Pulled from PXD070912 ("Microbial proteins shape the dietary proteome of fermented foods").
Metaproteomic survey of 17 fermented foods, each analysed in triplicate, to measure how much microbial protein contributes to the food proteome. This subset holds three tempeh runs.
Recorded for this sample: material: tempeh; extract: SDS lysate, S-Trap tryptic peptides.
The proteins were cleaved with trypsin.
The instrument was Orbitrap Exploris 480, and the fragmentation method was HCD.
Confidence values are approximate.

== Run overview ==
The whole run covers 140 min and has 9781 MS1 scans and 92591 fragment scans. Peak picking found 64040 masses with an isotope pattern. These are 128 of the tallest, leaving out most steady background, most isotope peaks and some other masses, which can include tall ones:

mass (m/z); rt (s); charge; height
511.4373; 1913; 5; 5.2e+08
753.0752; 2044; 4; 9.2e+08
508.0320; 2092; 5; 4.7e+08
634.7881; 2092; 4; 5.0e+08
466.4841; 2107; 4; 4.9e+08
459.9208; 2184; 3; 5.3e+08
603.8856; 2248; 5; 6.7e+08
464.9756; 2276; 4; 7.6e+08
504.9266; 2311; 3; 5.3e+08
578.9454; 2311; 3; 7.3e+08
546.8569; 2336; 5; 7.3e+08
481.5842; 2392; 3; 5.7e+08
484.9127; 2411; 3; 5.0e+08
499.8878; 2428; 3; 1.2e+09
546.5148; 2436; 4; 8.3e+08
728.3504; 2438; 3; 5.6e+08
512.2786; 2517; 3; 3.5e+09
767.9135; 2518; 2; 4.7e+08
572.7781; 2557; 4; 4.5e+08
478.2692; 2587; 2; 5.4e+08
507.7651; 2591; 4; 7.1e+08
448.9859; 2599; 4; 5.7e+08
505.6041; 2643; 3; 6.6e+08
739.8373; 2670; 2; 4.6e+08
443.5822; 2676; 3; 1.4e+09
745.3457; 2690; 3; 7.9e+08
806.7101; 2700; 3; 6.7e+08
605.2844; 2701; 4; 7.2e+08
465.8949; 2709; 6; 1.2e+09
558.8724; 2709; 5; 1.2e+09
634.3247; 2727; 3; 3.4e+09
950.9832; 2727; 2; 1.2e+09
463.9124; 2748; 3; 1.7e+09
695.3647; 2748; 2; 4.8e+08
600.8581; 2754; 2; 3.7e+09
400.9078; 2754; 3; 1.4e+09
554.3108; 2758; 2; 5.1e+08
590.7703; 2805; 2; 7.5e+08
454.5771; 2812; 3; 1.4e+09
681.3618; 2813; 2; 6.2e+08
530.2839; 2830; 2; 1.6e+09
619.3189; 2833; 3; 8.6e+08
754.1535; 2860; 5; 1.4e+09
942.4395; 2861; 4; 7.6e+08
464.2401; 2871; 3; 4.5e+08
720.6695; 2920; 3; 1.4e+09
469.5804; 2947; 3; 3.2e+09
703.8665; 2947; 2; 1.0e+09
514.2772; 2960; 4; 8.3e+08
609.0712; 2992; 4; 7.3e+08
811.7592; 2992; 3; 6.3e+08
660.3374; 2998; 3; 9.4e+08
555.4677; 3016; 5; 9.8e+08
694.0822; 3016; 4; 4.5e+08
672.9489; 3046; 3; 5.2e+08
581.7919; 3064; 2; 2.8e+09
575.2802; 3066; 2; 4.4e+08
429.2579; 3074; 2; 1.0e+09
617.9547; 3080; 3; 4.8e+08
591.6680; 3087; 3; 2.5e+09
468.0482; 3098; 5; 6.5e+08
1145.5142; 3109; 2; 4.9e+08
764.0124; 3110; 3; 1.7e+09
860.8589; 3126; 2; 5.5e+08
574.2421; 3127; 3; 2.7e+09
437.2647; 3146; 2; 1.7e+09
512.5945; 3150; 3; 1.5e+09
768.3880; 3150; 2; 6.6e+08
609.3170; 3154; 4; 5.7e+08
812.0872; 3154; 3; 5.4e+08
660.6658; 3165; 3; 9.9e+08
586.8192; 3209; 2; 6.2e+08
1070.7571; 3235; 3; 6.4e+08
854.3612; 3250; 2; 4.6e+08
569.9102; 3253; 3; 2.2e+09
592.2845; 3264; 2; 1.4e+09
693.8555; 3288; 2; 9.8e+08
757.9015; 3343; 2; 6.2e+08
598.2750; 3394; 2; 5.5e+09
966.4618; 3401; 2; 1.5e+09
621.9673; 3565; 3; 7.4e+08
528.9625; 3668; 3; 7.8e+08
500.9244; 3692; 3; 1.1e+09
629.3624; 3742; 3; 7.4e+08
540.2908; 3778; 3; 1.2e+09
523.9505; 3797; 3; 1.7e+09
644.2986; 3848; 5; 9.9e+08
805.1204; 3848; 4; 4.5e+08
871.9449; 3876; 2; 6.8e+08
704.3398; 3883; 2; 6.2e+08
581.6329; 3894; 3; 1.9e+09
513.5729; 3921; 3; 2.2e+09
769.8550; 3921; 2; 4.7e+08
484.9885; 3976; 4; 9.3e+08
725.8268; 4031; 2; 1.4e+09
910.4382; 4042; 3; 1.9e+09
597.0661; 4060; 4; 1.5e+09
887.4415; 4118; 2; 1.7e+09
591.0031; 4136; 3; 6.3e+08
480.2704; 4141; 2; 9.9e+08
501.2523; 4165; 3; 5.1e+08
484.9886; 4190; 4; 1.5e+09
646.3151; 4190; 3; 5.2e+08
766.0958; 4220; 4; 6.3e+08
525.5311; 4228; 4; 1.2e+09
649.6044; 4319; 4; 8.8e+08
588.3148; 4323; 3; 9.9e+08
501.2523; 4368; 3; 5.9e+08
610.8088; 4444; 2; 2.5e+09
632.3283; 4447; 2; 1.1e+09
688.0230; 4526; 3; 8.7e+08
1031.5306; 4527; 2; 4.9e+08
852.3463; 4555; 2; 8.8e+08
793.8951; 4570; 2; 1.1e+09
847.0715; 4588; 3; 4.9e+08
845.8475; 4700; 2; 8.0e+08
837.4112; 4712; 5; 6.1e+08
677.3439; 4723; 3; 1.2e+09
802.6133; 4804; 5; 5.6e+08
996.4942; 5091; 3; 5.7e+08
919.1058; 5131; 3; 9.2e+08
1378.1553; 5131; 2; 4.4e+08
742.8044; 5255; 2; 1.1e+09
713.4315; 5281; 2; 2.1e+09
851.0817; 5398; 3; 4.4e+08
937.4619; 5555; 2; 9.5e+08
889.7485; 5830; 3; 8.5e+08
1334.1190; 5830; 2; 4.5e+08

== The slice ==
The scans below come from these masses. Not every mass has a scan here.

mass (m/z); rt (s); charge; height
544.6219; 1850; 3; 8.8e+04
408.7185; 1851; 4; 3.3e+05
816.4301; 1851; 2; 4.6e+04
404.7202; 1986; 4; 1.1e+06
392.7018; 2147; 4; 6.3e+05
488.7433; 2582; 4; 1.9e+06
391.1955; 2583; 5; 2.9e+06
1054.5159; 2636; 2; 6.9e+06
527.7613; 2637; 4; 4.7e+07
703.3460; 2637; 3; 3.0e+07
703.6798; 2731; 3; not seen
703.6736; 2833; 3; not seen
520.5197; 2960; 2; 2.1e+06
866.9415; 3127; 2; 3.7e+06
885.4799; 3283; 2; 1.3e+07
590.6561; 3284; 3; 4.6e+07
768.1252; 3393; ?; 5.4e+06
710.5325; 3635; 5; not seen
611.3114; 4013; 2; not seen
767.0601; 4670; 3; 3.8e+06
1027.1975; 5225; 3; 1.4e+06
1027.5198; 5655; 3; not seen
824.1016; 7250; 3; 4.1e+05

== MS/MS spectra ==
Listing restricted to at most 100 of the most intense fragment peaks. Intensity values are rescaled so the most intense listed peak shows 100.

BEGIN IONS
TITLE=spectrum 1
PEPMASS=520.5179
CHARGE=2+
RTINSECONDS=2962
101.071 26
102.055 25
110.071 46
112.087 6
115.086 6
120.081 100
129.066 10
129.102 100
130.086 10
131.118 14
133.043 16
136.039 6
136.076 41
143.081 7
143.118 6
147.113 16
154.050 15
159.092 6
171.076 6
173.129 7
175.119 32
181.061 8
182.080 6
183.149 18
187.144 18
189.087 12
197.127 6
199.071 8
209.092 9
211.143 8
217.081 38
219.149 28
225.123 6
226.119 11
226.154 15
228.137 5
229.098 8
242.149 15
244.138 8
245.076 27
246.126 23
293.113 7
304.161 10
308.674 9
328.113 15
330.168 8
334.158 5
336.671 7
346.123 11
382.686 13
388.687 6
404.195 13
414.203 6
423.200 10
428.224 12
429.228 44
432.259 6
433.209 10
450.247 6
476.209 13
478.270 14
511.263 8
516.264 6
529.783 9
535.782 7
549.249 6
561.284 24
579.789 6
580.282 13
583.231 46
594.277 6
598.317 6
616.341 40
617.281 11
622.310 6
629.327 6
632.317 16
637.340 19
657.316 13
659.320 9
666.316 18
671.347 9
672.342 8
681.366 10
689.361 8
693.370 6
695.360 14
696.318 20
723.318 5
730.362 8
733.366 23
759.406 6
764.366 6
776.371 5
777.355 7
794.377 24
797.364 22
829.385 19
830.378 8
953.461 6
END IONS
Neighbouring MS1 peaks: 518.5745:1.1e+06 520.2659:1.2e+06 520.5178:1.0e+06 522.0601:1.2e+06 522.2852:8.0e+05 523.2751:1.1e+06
Best match: no peptide assigned

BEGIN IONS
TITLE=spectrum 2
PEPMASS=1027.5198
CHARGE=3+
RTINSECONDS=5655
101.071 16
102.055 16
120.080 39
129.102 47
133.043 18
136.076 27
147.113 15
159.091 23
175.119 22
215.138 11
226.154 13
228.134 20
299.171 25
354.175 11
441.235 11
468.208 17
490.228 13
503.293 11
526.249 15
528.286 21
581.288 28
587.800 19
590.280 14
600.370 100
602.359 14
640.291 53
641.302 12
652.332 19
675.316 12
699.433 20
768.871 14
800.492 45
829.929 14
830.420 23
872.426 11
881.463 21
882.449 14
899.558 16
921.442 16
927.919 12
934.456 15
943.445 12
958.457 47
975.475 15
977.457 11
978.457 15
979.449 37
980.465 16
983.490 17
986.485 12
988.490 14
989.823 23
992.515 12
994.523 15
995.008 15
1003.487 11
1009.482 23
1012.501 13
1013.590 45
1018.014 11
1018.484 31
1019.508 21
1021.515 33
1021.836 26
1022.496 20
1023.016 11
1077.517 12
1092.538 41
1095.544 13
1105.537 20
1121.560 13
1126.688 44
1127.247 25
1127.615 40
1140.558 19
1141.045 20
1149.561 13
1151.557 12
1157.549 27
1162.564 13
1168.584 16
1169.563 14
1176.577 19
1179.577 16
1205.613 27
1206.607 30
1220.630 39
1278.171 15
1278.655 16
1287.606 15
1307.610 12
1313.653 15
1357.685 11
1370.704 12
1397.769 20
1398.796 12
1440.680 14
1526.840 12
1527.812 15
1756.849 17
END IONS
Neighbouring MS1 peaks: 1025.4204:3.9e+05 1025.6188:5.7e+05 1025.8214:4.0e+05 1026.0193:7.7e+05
Best match: LPEDANPNQISC(+57.02)TLEN(+0.98)GVLNVTVPKVEK at M+1
Probability correct: 90%
Fragment matches: 101.071 imm. Q; 102.055 imm. E; 129.102 y1-18; 133.043 imm. C(cam); 147.113 y1; 526.249 b5; 600.370 y5; 640.291 b6; 699.433 y6; 800.492 y7; 899.558 y8; 979.449 b9; 994.523 y18(2+); 1013.590 y9; 1021.515 p-17(3+); 1092.538 b10; 1126.688 y10; 1179.577 b11; 1220.630 y22(2+); 1370.704 y25(2+); 1526.840 y14

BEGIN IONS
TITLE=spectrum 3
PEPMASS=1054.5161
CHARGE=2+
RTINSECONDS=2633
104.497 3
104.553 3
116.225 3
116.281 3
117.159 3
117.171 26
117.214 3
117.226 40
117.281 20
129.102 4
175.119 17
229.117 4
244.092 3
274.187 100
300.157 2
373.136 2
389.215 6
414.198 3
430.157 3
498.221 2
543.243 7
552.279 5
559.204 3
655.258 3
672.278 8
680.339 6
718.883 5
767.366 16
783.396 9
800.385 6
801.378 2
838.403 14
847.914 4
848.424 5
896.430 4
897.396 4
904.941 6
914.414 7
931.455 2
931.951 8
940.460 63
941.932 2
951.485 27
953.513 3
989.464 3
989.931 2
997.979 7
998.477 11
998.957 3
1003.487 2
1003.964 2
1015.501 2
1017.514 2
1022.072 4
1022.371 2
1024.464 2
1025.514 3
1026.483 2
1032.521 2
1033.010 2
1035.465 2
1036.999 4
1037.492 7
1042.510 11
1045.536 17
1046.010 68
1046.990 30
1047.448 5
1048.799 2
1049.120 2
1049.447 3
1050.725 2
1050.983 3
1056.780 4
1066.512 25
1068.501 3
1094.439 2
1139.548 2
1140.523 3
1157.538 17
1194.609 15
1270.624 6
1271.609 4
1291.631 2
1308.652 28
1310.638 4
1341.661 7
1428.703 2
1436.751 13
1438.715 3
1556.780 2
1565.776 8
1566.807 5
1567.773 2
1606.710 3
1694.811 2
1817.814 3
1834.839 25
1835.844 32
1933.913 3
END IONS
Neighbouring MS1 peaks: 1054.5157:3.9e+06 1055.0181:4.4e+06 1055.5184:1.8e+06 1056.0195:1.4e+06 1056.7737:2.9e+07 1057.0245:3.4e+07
Best match: IDANEEKNKDLASQYDVR
Probability correct: 99%
Fragment matches: 175.119 y1; 229.117 b2; 244.092 int(NE); 274.187 y2; 300.157 b3; 373.136 int(NEE); 389.215 y3; 414.198 b4; 430.157 int(DANE); 543.243 b5; 552.279 y4; 655.258 b6-17; 672.278 b6; 680.339 y5; 718.883 y12(2+); 767.366 y6; 783.396 y13(2+); 800.385 b7; 838.403 y7; 847.914 y14(2+); 896.430 y15-17(2+); 897.396 b8-17; 904.941 y15(2+); 914.414 b8; 931.455 y16-18(2+); 931.951 y16-17(2+); 940.460 y16(2+); 951.485 y8; 989.464 y17-17(2+); 997.979 y17(2+); 998.477 y17(2+) 13C; 1042.510 b9; 1046.010 p-17(2+); 1066.512 y9; 1139.548 b10-18; 1140.523 b10-17; 1157.538 b10; 1194.609 y10; 1270.624 b11; 1291.631 y11-17; 1308.652 y11; 1341.661 b12; 1428.703 b13; 1436.751 y12; 1556.780 b14; 1565.776 y13; 1694.811 y14; 1817.814 b16-17; 1834.839 b16; 1835.844 b16 13C; 1933.913 b17

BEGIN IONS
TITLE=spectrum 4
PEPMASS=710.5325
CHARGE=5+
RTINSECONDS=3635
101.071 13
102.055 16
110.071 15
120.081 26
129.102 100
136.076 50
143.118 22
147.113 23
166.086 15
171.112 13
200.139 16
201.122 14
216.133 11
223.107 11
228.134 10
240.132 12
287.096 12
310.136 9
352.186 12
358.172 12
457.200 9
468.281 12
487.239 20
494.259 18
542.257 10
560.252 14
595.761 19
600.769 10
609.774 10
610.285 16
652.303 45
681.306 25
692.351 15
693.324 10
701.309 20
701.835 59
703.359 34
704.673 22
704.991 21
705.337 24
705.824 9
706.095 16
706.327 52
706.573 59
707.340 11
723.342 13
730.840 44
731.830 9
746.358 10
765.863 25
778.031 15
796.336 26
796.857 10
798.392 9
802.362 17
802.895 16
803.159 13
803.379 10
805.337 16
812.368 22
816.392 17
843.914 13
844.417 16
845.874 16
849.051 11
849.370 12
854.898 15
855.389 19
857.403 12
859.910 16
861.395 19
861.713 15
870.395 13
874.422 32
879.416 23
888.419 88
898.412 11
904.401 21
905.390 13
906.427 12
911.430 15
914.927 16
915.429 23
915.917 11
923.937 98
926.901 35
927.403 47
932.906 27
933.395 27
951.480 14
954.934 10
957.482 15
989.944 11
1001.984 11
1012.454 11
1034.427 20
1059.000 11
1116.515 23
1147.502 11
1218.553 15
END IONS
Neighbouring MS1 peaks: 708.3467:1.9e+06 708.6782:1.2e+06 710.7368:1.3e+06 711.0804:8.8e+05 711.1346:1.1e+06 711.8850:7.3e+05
Best match: EKETN(+0.98)GDTTGIAVDGGGVAGSTQVIAEEDYDHRR
Probability correct: 85%
Other candidates: anything else, probability 15%
Fragment matches: 101.071 imm. Q; 102.055 a1; 110.071 imm. H; 136.076 imm. Y; 228.134 int(GVA); 240.132 b2-18; 287.096 int(DGGG); 468.281 y3; 560.252 y8(2+); 595.761 y9(2+); 600.769 b12-18(2+); 609.774 b12(2+); 652.303 y10(2+); 693.324 y11-17(2+); 701.835 y11(2+); 706.327 y20(3+); 746.358 y5; 765.863 y12(2+); 802.362 b17(2+); 816.392 y13(2+); 859.910 y14(2+); 861.395 y6; 879.416 y15-18(2+); 888.419 y15(2+); 914.927 y16-18(2+); 915.429 y16-17(2+); 915.917 b20(2+); 923.937 y16(2+); 1001.984 y18(2+); 1034.427 b10; 1059.000 y20(2+); 1116.515 y21(2+); 1147.502 b11; 1218.553 b12

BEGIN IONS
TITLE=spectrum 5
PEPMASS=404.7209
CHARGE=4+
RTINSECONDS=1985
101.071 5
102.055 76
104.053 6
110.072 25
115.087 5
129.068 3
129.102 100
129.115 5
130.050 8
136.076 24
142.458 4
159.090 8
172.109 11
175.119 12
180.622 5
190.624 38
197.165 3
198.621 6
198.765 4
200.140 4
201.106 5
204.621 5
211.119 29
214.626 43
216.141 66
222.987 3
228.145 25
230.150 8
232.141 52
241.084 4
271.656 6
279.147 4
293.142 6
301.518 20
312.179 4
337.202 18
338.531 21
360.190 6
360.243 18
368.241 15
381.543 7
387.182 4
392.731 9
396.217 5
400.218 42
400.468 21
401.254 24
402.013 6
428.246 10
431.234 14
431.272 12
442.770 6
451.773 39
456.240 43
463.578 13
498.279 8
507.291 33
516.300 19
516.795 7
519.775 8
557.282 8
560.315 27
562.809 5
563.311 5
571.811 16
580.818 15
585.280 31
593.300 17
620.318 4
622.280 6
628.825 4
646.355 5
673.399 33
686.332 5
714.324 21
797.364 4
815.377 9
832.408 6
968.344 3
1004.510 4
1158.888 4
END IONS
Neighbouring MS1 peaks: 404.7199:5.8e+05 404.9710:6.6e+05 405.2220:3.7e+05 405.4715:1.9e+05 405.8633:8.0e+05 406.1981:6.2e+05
Best match: ARPMEETKLEAKGR
Probability correct: 99%
Fragment matches: 102.055 imm. E; 104.053 imm. M; 129.115 imm. R; 172.109 y3-17(2+); 175.119 y1; 180.622 y3(2+); 200.140 int(AK); 211.119 b2-17; 216.141 y4(2+); 228.145 b2; 230.150 int(TK); 232.141 y2; 271.656 y5-18(2+); 293.142 b5(2+); 301.518 y8(3+); 337.202 y6(2+); 392.731 y7-17(2+); 400.218 p-18(4+); 400.468 p-17(4+); 401.254 y7(2+); 428.246 a4; 431.234 y11(3+); 431.272 y4; 442.770 y8-18(2+); 451.773 y8(2+); 456.240 b4; 463.578 y12(3+); 507.291 y9-18(2+); 516.300 y9(2+); 519.775 b9-18(2+); 557.282 a5; 560.315 y5; 571.811 y10-18(2+); 580.818 y10(2+); 585.280 b5; 593.300 b10(2+); 628.825 b11(2+); 673.399 y6; 686.332 a6; 714.324 b6; 797.364 b7-18; 815.377 b7

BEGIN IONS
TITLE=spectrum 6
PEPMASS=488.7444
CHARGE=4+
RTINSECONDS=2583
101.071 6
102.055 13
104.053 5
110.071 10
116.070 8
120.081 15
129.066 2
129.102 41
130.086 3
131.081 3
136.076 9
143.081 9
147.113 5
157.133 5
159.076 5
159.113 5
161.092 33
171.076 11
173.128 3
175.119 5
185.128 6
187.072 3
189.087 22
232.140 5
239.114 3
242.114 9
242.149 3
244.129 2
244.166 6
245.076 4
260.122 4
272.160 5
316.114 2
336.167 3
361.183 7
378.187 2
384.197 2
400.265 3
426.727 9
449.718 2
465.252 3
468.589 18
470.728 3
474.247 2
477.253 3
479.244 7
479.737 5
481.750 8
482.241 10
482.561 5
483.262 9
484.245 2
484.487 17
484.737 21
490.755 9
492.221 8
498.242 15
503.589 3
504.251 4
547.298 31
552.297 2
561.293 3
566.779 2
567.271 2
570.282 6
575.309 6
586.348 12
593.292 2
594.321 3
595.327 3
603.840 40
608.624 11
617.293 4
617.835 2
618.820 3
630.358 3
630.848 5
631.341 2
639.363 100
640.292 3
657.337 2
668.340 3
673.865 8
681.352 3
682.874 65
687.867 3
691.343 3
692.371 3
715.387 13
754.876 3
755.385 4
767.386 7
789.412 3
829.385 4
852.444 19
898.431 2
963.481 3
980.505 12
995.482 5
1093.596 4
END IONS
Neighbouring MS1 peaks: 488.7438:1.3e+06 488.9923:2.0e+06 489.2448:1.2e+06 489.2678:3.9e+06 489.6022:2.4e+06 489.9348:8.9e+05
Best match: KDAEFKTHPMKFMEGR
Probability correct: 99%
Fragment matches: 102.055 imm. E; 104.053 imm. M; 110.071 imm. H; 120.081 imm. F; 175.119 y1; 232.140 y2; 244.129 b2; 361.183 y3; 378.187 y9(3+); 384.197 y6(2+); 449.718 y7(2+); 470.728 b8-17(2+); 479.244 b8(2+); 484.245 p-18(4+); 484.487 p-17(4+); 484.737 p-17(4+) 13C; 492.221 y4; 498.242 y8(2+); 503.589 y12(3+); 566.779 y9(2+); 570.282 y14(3+); 593.292 b10(2+); 608.624 y15(3+); 617.293 y10(2+); 657.337 b11(2+); 754.876 y12(2+); 767.386 y6; 898.431 y7; 995.482 y8
Apparently also in the isolation window: TSALIQHEWRPK (3+, m/z 489.27): 147.113 y1; 189.087 b2; 244.166 y2; 260.122 b3; 400.265 y3; 586.348 y4; 715.387 y5; 852.444 y6; 980.505 y7; 1093.596 y8

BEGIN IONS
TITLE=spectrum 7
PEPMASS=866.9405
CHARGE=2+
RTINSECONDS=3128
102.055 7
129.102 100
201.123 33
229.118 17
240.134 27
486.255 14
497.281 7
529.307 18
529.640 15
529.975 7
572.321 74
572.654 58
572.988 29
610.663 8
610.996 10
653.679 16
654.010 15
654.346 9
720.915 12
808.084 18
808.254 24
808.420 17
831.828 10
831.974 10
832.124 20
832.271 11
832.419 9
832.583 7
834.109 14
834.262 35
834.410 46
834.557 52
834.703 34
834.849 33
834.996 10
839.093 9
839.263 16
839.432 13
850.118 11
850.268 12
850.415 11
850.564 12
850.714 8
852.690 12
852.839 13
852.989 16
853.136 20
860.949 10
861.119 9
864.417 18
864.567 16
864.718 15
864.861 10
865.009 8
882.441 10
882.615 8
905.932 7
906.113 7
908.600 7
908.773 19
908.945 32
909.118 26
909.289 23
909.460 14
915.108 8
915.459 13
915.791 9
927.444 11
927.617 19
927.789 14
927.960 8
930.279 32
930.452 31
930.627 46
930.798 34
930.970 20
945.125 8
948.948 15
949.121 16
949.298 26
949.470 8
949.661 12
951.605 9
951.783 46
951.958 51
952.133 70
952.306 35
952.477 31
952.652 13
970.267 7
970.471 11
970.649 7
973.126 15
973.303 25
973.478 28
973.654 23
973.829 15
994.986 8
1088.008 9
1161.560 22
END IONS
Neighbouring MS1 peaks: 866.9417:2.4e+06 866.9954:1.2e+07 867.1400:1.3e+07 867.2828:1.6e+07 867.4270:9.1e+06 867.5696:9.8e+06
Best match: KQLAMPETDVVTGESK
Probability correct: 60%
Other candidates: anything else, probability 40%
Fragment matches: 102.055 imm. E; 129.102 y1-18; 240.134 b2-17; 572.321 b5; 834.410 y8; 882.441 b8-17; 1161.560 y11

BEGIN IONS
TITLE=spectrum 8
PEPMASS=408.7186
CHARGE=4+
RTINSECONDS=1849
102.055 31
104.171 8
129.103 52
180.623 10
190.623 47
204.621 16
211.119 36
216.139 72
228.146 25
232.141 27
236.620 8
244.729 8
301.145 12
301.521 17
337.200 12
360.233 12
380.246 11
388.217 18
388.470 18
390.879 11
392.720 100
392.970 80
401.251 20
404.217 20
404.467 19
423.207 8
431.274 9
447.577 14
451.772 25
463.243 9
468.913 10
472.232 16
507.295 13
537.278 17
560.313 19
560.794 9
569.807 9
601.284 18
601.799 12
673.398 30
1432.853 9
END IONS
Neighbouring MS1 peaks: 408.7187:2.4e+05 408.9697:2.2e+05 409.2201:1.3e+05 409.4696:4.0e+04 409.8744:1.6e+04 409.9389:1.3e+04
Compared with scan 5, this peptide measures about 15.99 Da heavier. The peaks in common include that scan's y4, y4(2+), y5, y6, y6(2+), y7(2+), y8(2+) and y8(3+). Shifted by that mass, divided by the ion's charge: scan 5's b4 to 472.232, b5 to 601.284, b5(2+) to 301.145, y12(3+) to 468.913.
Best match: ARPM(+15.99)EETKLEAKGR
Probability correct: 99%
Fragment matches: 102.055 imm. E; 180.623 y3(2+); 211.119 b2-17; 216.139 y4(2+); 228.146 b2; 232.141 y2; 236.620 b4(2+); 301.145 b5(2+); 301.521 y8(3+); 337.200 y6(2+); 360.233 y3; 392.720 p-64(4+); 392.970 p-64(4+) 13C; 401.251 y7(2+); 404.217 p-18(4+); 404.467 p-17(4+); 431.274 y4; 451.772 y8(2+); 468.913 y12(3+); 472.232 b4; 507.295 y9-18(2+); 537.278 b5-64; 560.313 y5; 601.284 b5; 673.398 y6

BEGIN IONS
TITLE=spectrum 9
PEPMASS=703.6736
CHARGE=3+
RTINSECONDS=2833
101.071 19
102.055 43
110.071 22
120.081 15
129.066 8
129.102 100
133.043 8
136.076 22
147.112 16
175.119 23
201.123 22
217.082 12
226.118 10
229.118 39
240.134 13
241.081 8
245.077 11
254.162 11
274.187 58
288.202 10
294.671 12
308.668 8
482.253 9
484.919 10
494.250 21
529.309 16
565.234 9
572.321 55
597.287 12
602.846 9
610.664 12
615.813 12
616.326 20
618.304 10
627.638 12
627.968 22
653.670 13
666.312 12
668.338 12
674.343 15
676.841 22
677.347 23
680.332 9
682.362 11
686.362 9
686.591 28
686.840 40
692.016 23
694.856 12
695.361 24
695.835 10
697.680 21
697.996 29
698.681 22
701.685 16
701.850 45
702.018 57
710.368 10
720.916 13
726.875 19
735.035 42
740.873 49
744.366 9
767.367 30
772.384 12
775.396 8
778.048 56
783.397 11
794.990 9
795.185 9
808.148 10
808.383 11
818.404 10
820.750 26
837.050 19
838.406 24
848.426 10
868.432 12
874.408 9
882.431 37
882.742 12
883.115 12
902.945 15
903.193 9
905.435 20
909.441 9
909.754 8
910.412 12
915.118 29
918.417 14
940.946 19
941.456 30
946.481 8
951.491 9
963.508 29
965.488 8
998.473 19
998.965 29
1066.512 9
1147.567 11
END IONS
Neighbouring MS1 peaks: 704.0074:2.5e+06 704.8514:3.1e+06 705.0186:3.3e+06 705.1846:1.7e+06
Against scan 3, the neutral mass is about 0.98 Da heavier. The peaks in common include that scan's y1, y2, y5, y6, y7, y8, y9 and y13(2+). Shifted by that mass, divided by the ion's charge: scan 3's y15(2+) to 905.435, y16(2+) to 940.946, y17(2+) to 998.473.
Best match: IDAN(+0.98)EEKNKDLASQYDVR
Probability correct: 80%
Other candidates: IDANEEKN(+0.98)KDLASQYDVR, probability 15%
Fragment matches (best match): 101.071 imm. Q; 102.055 imm. E; 136.076 imm. Y; 175.119 y1; 201.123 a2; 229.118 b2; 274.187 y2; 627.638 y16(3+); 627.968 y16(3+) 13C; 680.332 y5; 697.680 p-18(3+); 697.996 p-17(3+); 710.368 y12-17(2+); 767.367 y6; 783.397 y13(2+); 838.406 y7; 905.435 y15(2+); 918.417 b16(2+); 940.946 y16(2+); 951.491 y8; 998.473 y17(2+); 1066.512 y9

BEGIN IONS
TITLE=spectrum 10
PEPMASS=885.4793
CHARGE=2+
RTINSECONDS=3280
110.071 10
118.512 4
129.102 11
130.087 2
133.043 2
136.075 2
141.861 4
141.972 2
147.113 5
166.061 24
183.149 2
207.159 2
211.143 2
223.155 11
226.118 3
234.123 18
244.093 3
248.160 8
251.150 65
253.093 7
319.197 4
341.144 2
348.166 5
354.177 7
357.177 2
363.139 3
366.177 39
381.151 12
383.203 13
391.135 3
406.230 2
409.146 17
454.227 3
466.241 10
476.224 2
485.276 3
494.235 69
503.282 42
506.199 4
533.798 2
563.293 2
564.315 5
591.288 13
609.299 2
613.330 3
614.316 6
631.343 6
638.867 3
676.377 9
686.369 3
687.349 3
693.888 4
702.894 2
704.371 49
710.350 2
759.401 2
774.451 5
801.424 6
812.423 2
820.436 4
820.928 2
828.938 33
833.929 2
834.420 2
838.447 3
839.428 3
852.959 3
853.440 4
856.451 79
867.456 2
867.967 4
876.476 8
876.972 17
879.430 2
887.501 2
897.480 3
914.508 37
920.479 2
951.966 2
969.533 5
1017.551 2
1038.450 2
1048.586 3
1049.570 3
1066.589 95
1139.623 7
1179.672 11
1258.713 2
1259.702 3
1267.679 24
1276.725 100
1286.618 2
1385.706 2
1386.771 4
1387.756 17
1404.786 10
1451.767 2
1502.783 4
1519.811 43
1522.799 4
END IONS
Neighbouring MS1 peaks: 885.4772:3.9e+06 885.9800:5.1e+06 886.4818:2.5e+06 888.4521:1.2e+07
Best match: IHDQPLPLPQQPSATK
Probability correct: 99%
Fragment matches: 110.071 imm. H; 129.102 y1-18; 130.087 y1-17; 147.113 y1; 183.149 int(PL-28); 211.143 int(PL); 223.155 a2; 226.118 int(QP); 244.093 int(DQ); 248.160 y2; 251.150 b2; 253.093 int(HD); 319.197 y3; 341.144 int(DQP); 348.166 b3-18; 354.177 int(PQQ); 357.177 int(PSAT); 366.177 b3; 381.151 int(HDQ); 406.230 y4; 454.227 int(DQPL); 466.241 a4; 476.224 b4-18; 485.276 y9(2+); 494.235 b4; 503.282 y5; 533.798 y10(2+); 563.293 a5; 564.315 int(PLPQQ); 591.288 b5; 609.299 int(PQQPSA); 613.330 y6-18; 614.316 y6-17; 631.343 y6; 638.867 y12(2+); 676.377 a6; 687.349 b6-17; 693.888 y13-18(2+); 702.894 y13(2+); 704.371 b6; 759.401 y7; 801.424 b7; 812.423 b15(2+); 828.938 y15(2+); 838.447 y8-18; 839.428 y8-17; 856.451 y8; 876.476 p-18(2+); 876.972 p-17(2+); 897.480 b8-17; 914.508 b8; 969.533 y9; 1048.586 y10-18; 1049.570 y10-17; 1066.589 y10; 1139.623 b10; 1179.672 y11; 1258.713 y12-18; 1259.702 y12-17; 1267.679 b11; 1276.725 y12; 1386.771 y13-18; 1387.756 y13-17; 1404.786 y13; 1451.767 b13; 1502.783 y14-17; 1519.811 y14; 1522.799 b14

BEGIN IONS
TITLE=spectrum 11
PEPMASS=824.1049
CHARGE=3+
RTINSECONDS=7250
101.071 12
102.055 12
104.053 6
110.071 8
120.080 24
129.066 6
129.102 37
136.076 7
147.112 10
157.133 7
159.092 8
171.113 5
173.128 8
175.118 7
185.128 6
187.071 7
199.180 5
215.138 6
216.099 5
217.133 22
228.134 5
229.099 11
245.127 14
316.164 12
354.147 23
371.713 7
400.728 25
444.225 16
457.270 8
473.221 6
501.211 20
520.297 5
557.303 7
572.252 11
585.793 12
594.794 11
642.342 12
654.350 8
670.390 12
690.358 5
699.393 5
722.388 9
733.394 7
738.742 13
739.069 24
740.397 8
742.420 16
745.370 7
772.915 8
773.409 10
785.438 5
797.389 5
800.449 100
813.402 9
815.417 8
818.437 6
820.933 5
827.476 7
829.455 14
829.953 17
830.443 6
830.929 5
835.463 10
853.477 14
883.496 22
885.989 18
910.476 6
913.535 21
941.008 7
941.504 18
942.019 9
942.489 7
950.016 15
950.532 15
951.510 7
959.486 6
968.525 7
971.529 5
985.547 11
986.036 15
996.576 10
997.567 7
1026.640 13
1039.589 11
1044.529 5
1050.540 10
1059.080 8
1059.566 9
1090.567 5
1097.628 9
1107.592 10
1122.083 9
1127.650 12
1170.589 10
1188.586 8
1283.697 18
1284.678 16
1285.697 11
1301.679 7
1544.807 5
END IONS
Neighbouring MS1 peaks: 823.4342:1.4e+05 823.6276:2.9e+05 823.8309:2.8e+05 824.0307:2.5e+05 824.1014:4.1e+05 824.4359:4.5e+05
Best match: C(+39.99)IPFAQLLDSSQTLLPADELKK
Probability correct: 70%
Other candidates: anything else, probability 30%
Fragment matches: 101.071 imm. Q; 102.055 imm. E; 120.080 imm. F; 129.102 y1-18; 147.112 y1; 229.099 a2; 316.164 int(PFA); 354.147 b3; 400.728 y7(2+); 444.225 int(PFAQ); 457.270 y8(2+); 473.221 a4; 501.211 b4; 557.303 int(PFAQL); 572.252 b5; 670.390 int(PFAQLL); 738.742 y20(3+); 772.915 y14(2+); 800.449 y7; 813.402 b7; 818.437 p-17(3+); 820.933 y15-17(2+); 829.455 y15(2+); 829.953 y15(2+) 13C; 885.989 y16(2+); 913.535 y8; 941.008 y17-18(2+); 941.504 y17-17(2+); 950.016 y17(2+); 985.547 y18(2+); 1026.640 y9; 1059.080 y19(2+); 1107.592 y20(2+); 1127.650 y10; 1544.807 y14

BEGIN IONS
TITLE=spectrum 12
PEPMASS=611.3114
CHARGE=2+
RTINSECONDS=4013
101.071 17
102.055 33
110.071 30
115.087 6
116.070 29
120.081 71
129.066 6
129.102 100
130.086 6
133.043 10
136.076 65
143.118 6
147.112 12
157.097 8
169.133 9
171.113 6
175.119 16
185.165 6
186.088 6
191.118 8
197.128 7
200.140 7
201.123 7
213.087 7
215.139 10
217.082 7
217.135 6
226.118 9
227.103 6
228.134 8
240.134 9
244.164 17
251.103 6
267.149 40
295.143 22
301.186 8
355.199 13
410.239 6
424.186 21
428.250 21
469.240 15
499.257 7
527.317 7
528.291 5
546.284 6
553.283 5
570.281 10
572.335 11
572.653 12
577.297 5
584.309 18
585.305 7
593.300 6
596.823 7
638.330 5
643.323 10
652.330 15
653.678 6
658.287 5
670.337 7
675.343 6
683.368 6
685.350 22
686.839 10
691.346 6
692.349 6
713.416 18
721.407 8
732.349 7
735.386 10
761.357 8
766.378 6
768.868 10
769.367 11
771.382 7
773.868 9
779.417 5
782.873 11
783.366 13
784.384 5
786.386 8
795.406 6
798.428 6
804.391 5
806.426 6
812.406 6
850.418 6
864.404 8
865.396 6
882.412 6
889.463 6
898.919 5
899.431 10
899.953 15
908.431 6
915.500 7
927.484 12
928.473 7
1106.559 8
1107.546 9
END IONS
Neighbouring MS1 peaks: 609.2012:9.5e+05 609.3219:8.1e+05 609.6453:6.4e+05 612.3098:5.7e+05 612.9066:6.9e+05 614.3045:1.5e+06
Best match: FFEITPEKNP
Probability correct: 99%
Fragment matches: 102.055 imm. E; 116.070 y1; 120.081 imm. F; 213.087 y2-17; 267.149 a2; 295.143 b2; 355.199 int(PEK); 424.186 b3; 469.240 y4-18; 584.309 y5; 638.330 b5; 685.350 y6; 735.386 b6; 798.428 y7; 864.404 b7; 927.484 y8; 1106.559 b9

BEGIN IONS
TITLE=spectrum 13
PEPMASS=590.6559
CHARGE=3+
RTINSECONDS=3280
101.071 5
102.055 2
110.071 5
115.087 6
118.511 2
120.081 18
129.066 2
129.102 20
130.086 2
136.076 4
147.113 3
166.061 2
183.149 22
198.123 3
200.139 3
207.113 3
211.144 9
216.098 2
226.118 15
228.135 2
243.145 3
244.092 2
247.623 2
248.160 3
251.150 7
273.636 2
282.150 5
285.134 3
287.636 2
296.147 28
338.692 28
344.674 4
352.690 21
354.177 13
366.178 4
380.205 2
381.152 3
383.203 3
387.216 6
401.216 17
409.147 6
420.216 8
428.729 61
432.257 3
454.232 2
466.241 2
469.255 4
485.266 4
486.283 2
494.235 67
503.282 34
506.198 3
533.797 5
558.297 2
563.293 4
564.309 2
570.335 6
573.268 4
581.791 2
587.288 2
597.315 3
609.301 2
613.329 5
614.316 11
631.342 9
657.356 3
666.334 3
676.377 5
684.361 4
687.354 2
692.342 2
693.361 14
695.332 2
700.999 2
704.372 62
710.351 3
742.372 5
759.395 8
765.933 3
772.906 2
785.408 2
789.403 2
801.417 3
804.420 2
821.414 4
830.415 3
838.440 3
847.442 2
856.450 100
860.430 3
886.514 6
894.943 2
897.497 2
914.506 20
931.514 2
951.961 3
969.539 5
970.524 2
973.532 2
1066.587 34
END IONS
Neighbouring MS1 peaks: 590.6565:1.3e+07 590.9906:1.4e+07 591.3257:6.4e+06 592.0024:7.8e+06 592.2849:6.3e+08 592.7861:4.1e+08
The same neutral mass as scan 10, in a different charge state and at about the same time. The peaks in common include scan 10's y5, y6, y7, y8, y9, y9(2+), y10 and y10(2+).
Best match: IHDQPLPLPQQPSATK
Probability correct: 99%
Fragment matches: 101.071 imm. Q; 110.071 imm. H; 129.102 y1-18; 130.086 y1-17; 147.113 y1; 183.149 int(PL-28); 198.123 int(QP-28); 211.144 int(PL); 216.098 int(DQ-28); 226.118 int(QP); 244.092 int(DQ); 247.623 b4(2+); 248.160 y2; 251.150 b2; 287.636 b5-17(2+); 296.147 b5(2+); 352.690 b6(2+); 354.177 int(PQQ); 366.178 b3; 380.205 y7(2+); 381.152 int(HDQ); 401.216 b7(2+); 420.216 y8-17(2+); 428.729 y8(2+); 454.232 int(DQPL); 466.241 a4; 485.266 y9(2+); 494.235 b4; 503.282 y5; 533.797 y10(2+); 609.301 int(PQQPSA); 613.329 y6-18; 614.316 y6-17; 631.342 y6; 676.377 a6; 704.372 b6; 742.372 y7-17; 759.395 y7; 801.417 b7; 838.440 y8-18; 856.450 y8; 886.514 a8; 914.506 b8; 969.539 y9; 1066.587 y10

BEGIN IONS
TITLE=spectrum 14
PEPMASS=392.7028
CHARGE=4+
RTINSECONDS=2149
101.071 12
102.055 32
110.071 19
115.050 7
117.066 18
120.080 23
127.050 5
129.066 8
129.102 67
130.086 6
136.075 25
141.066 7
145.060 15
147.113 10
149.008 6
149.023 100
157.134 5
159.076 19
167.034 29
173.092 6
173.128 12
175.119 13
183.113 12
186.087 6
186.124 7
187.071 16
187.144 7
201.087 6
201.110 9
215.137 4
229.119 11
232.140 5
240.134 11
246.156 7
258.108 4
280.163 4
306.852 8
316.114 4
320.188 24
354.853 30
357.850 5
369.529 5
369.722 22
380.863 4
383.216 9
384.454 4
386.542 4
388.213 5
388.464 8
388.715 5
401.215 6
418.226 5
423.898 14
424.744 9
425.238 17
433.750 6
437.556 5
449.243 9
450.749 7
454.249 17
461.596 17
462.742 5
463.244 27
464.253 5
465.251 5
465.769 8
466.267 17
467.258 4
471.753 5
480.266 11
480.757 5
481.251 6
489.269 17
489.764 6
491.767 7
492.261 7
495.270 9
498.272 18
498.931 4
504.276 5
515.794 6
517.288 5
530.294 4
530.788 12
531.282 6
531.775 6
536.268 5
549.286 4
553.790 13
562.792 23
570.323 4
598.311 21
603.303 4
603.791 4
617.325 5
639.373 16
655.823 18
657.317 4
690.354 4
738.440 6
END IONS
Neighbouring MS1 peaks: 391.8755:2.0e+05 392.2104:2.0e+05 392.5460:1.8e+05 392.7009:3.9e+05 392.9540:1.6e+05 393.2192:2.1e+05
Best match: GSLDAEEQVGKAHAR
Probability correct: 99%
Fragment matches: 101.071 imm. Q; 102.055 imm. E; 110.071 imm. H; 117.066 a2; 127.050 b2-18; 145.060 b2; 175.119 y1; 240.134 b3-18; 246.156 y2; 316.114 int(DAE); 320.188 y6(2+); 369.722 y7(2+); 383.216 y3; 425.238 y8-17(2+); 433.750 y8(2+); 437.556 y12(3+); 454.249 y4; 489.269 y9-18(2+); 489.764 y9-17(2+); 498.272 y9(2+); 553.790 y10-18(2+); 562.792 y10(2+); 598.311 y11(2+); 639.373 y6; 655.823 y12(2+); 738.440 y7

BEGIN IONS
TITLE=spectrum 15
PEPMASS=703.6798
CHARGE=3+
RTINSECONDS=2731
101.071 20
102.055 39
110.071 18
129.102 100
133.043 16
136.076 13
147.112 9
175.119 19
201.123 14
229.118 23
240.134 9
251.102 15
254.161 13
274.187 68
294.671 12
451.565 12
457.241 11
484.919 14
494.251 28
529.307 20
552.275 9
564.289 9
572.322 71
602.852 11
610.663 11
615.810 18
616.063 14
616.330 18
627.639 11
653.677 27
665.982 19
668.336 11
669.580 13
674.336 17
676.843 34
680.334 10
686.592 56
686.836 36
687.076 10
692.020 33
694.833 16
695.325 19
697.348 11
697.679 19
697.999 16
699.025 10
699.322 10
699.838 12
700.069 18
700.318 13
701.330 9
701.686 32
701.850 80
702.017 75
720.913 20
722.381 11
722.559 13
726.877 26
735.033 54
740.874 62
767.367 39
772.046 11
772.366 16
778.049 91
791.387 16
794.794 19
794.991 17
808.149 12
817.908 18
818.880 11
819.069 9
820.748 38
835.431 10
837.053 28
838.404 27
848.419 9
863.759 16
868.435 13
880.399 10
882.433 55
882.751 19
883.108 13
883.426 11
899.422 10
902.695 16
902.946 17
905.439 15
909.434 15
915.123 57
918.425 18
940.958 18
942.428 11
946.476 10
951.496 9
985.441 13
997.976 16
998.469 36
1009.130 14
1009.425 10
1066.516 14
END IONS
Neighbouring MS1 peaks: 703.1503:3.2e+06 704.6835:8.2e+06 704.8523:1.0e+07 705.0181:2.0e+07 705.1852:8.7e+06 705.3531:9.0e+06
Compared with scan 3, the neutral mass is about 1.00 Da heavier. The peaks in common include that scan's y1, y2, y4, y5, y6, y7, y8 and y9. Moved by the same mass, divided by the ion's charge: scan 3's y14(2+) to 848.419, y15(2+) to 905.439, y16(2+) to 940.958, y17(2+) to 998.469.
Best match: IDANEEKN(+0.98)KDLASQYDVR
Probability correct: 60%
Other candidates: IDAN(+0.98)EEKNKDLASQYDVR, probability 20%; IDANEEKNKDLASQYDVR at M+1, probability 5%; anything else, probability 15%
Fragment matches (best match): 101.071 imm. Q; 102.055 imm. E; 136.076 imm. Y; 175.119 y1; 201.123 a2; 229.118 b2; 274.187 y2; 552.275 y4; 627.639 y16(3+); 665.982 y17(3+); 680.334 y5; 697.679 p-18(3+); 697.999 p-17(3+); 767.367 y6; 838.404 y7; 848.419 y14(2+); 905.439 y15(2+); 918.425 b16(2+); 940.958 y16(2+); 951.496 y8; 998.469 y17(2+); 1066.516 y9

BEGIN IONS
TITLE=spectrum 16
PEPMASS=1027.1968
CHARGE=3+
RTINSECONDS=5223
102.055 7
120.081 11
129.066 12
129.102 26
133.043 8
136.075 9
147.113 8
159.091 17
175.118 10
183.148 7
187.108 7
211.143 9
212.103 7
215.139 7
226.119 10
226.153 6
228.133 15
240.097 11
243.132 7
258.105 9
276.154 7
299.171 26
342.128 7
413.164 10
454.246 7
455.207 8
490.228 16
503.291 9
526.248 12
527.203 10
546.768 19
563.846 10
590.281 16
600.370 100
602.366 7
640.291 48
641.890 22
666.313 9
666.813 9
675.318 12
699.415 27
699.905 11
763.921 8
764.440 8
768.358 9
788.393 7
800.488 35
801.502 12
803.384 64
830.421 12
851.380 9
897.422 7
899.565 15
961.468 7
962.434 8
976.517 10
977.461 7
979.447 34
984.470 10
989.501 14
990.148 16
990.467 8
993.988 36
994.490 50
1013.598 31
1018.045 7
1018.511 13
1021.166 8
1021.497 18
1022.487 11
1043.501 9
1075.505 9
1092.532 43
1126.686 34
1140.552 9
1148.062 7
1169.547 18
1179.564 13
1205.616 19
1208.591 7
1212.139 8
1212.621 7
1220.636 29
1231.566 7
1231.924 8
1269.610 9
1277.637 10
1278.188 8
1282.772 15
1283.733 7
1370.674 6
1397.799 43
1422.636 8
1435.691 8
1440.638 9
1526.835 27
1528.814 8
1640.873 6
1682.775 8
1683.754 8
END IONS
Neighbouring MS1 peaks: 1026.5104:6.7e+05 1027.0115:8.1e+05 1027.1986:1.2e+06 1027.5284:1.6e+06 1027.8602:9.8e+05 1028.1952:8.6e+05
Best match: LPEDANPNQISC(+57.02)TLEN(+0.98)GVLNVTVPKVEK
Probability correct: 80%
Other candidates: PLEDANPNQISC(+57.02)TLEN(+0.98)GVLNVTVPKVEK, probability 15%
Fragment matches (best match): 102.055 imm. E; 129.102 y1-18; 133.043 imm. C(cam); 147.113 y1; 183.148 a2; 211.143 b2; 212.103 int(NP); 215.139 int(TL); 226.153 int(PK); 228.133 int(LN); 243.132 int(LE); 276.154 y2; 342.128 int(PED); 413.164 int(PEDA); 455.207 b4; 526.248 b5; 563.846 y10(2+); 600.370 y5; 640.291 b6; 641.890 y12(2+); 763.921 y14(2+); 800.488 y7; 851.380 b8; 899.565 y8; 962.434 b9-17; 979.447 b9; 989.501 y27(3+); 1013.598 y9; 1075.505 b10-17; 1092.532 b10; 1126.686 y10; 1179.564 b11; 1212.139 y22-17(2+); 1220.636 y22(2+); 1282.772 y12; 1370.674 y25(2+); 1397.799 y13; 1422.636 b13-18; 1440.638 b13; 1526.835 y14; 1682.775 b15

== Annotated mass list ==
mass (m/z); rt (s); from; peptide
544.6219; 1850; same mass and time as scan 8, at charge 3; ARPM(+15.99)EETKLEAKGR
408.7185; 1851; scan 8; ARPM(+15.99)EETKLEAKGR
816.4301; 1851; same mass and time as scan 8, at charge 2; ARPM(+15.99)EETKLEAKGR
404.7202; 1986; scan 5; ARPMEETKLEAKGR
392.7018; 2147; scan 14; GSLDAEEQVGKAHAR
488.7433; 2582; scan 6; KDAEFKTHPMKFMEGR
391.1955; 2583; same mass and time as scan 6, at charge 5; KDAEFKTHPMKFMEGR
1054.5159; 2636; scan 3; IDANEEKNKDLASQYDVR
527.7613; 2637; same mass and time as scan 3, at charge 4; IDANEEKNKDLASQYDVR
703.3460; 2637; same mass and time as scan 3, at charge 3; IDANEEKNKDLASQYDVR
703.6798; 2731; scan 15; IDANEEKN(+0.98)KDLASQYDVR (modification uncertain)
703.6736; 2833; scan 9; IDAN(+0.98)EEKNKDLASQYDVR (site uncertain)
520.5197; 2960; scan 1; unknown
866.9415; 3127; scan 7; KQLAMPETDVVTGESK (uncertain)
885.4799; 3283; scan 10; IHDQPLPLPQQPSATK
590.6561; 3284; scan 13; IHDQPLPLPQQPSATK
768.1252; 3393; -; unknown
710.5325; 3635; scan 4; EKETN(+0.98)GDTTGIAVDGGGVAGSTQVIAEEDYDHRR
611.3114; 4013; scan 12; FFEITPEKNP
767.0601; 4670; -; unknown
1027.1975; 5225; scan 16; LPEDANPNQISC(+57.02)TLEN(+0.98)GVLNVTVPKVEK (uncertain)
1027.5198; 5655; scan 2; LPEDANPNQISC(+57.02)TLEN(+0.98)GVLNVTVPKVEK at M+1
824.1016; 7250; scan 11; C(+39.99)IPFAQLLDSSQTLLPADELKK (uncertain)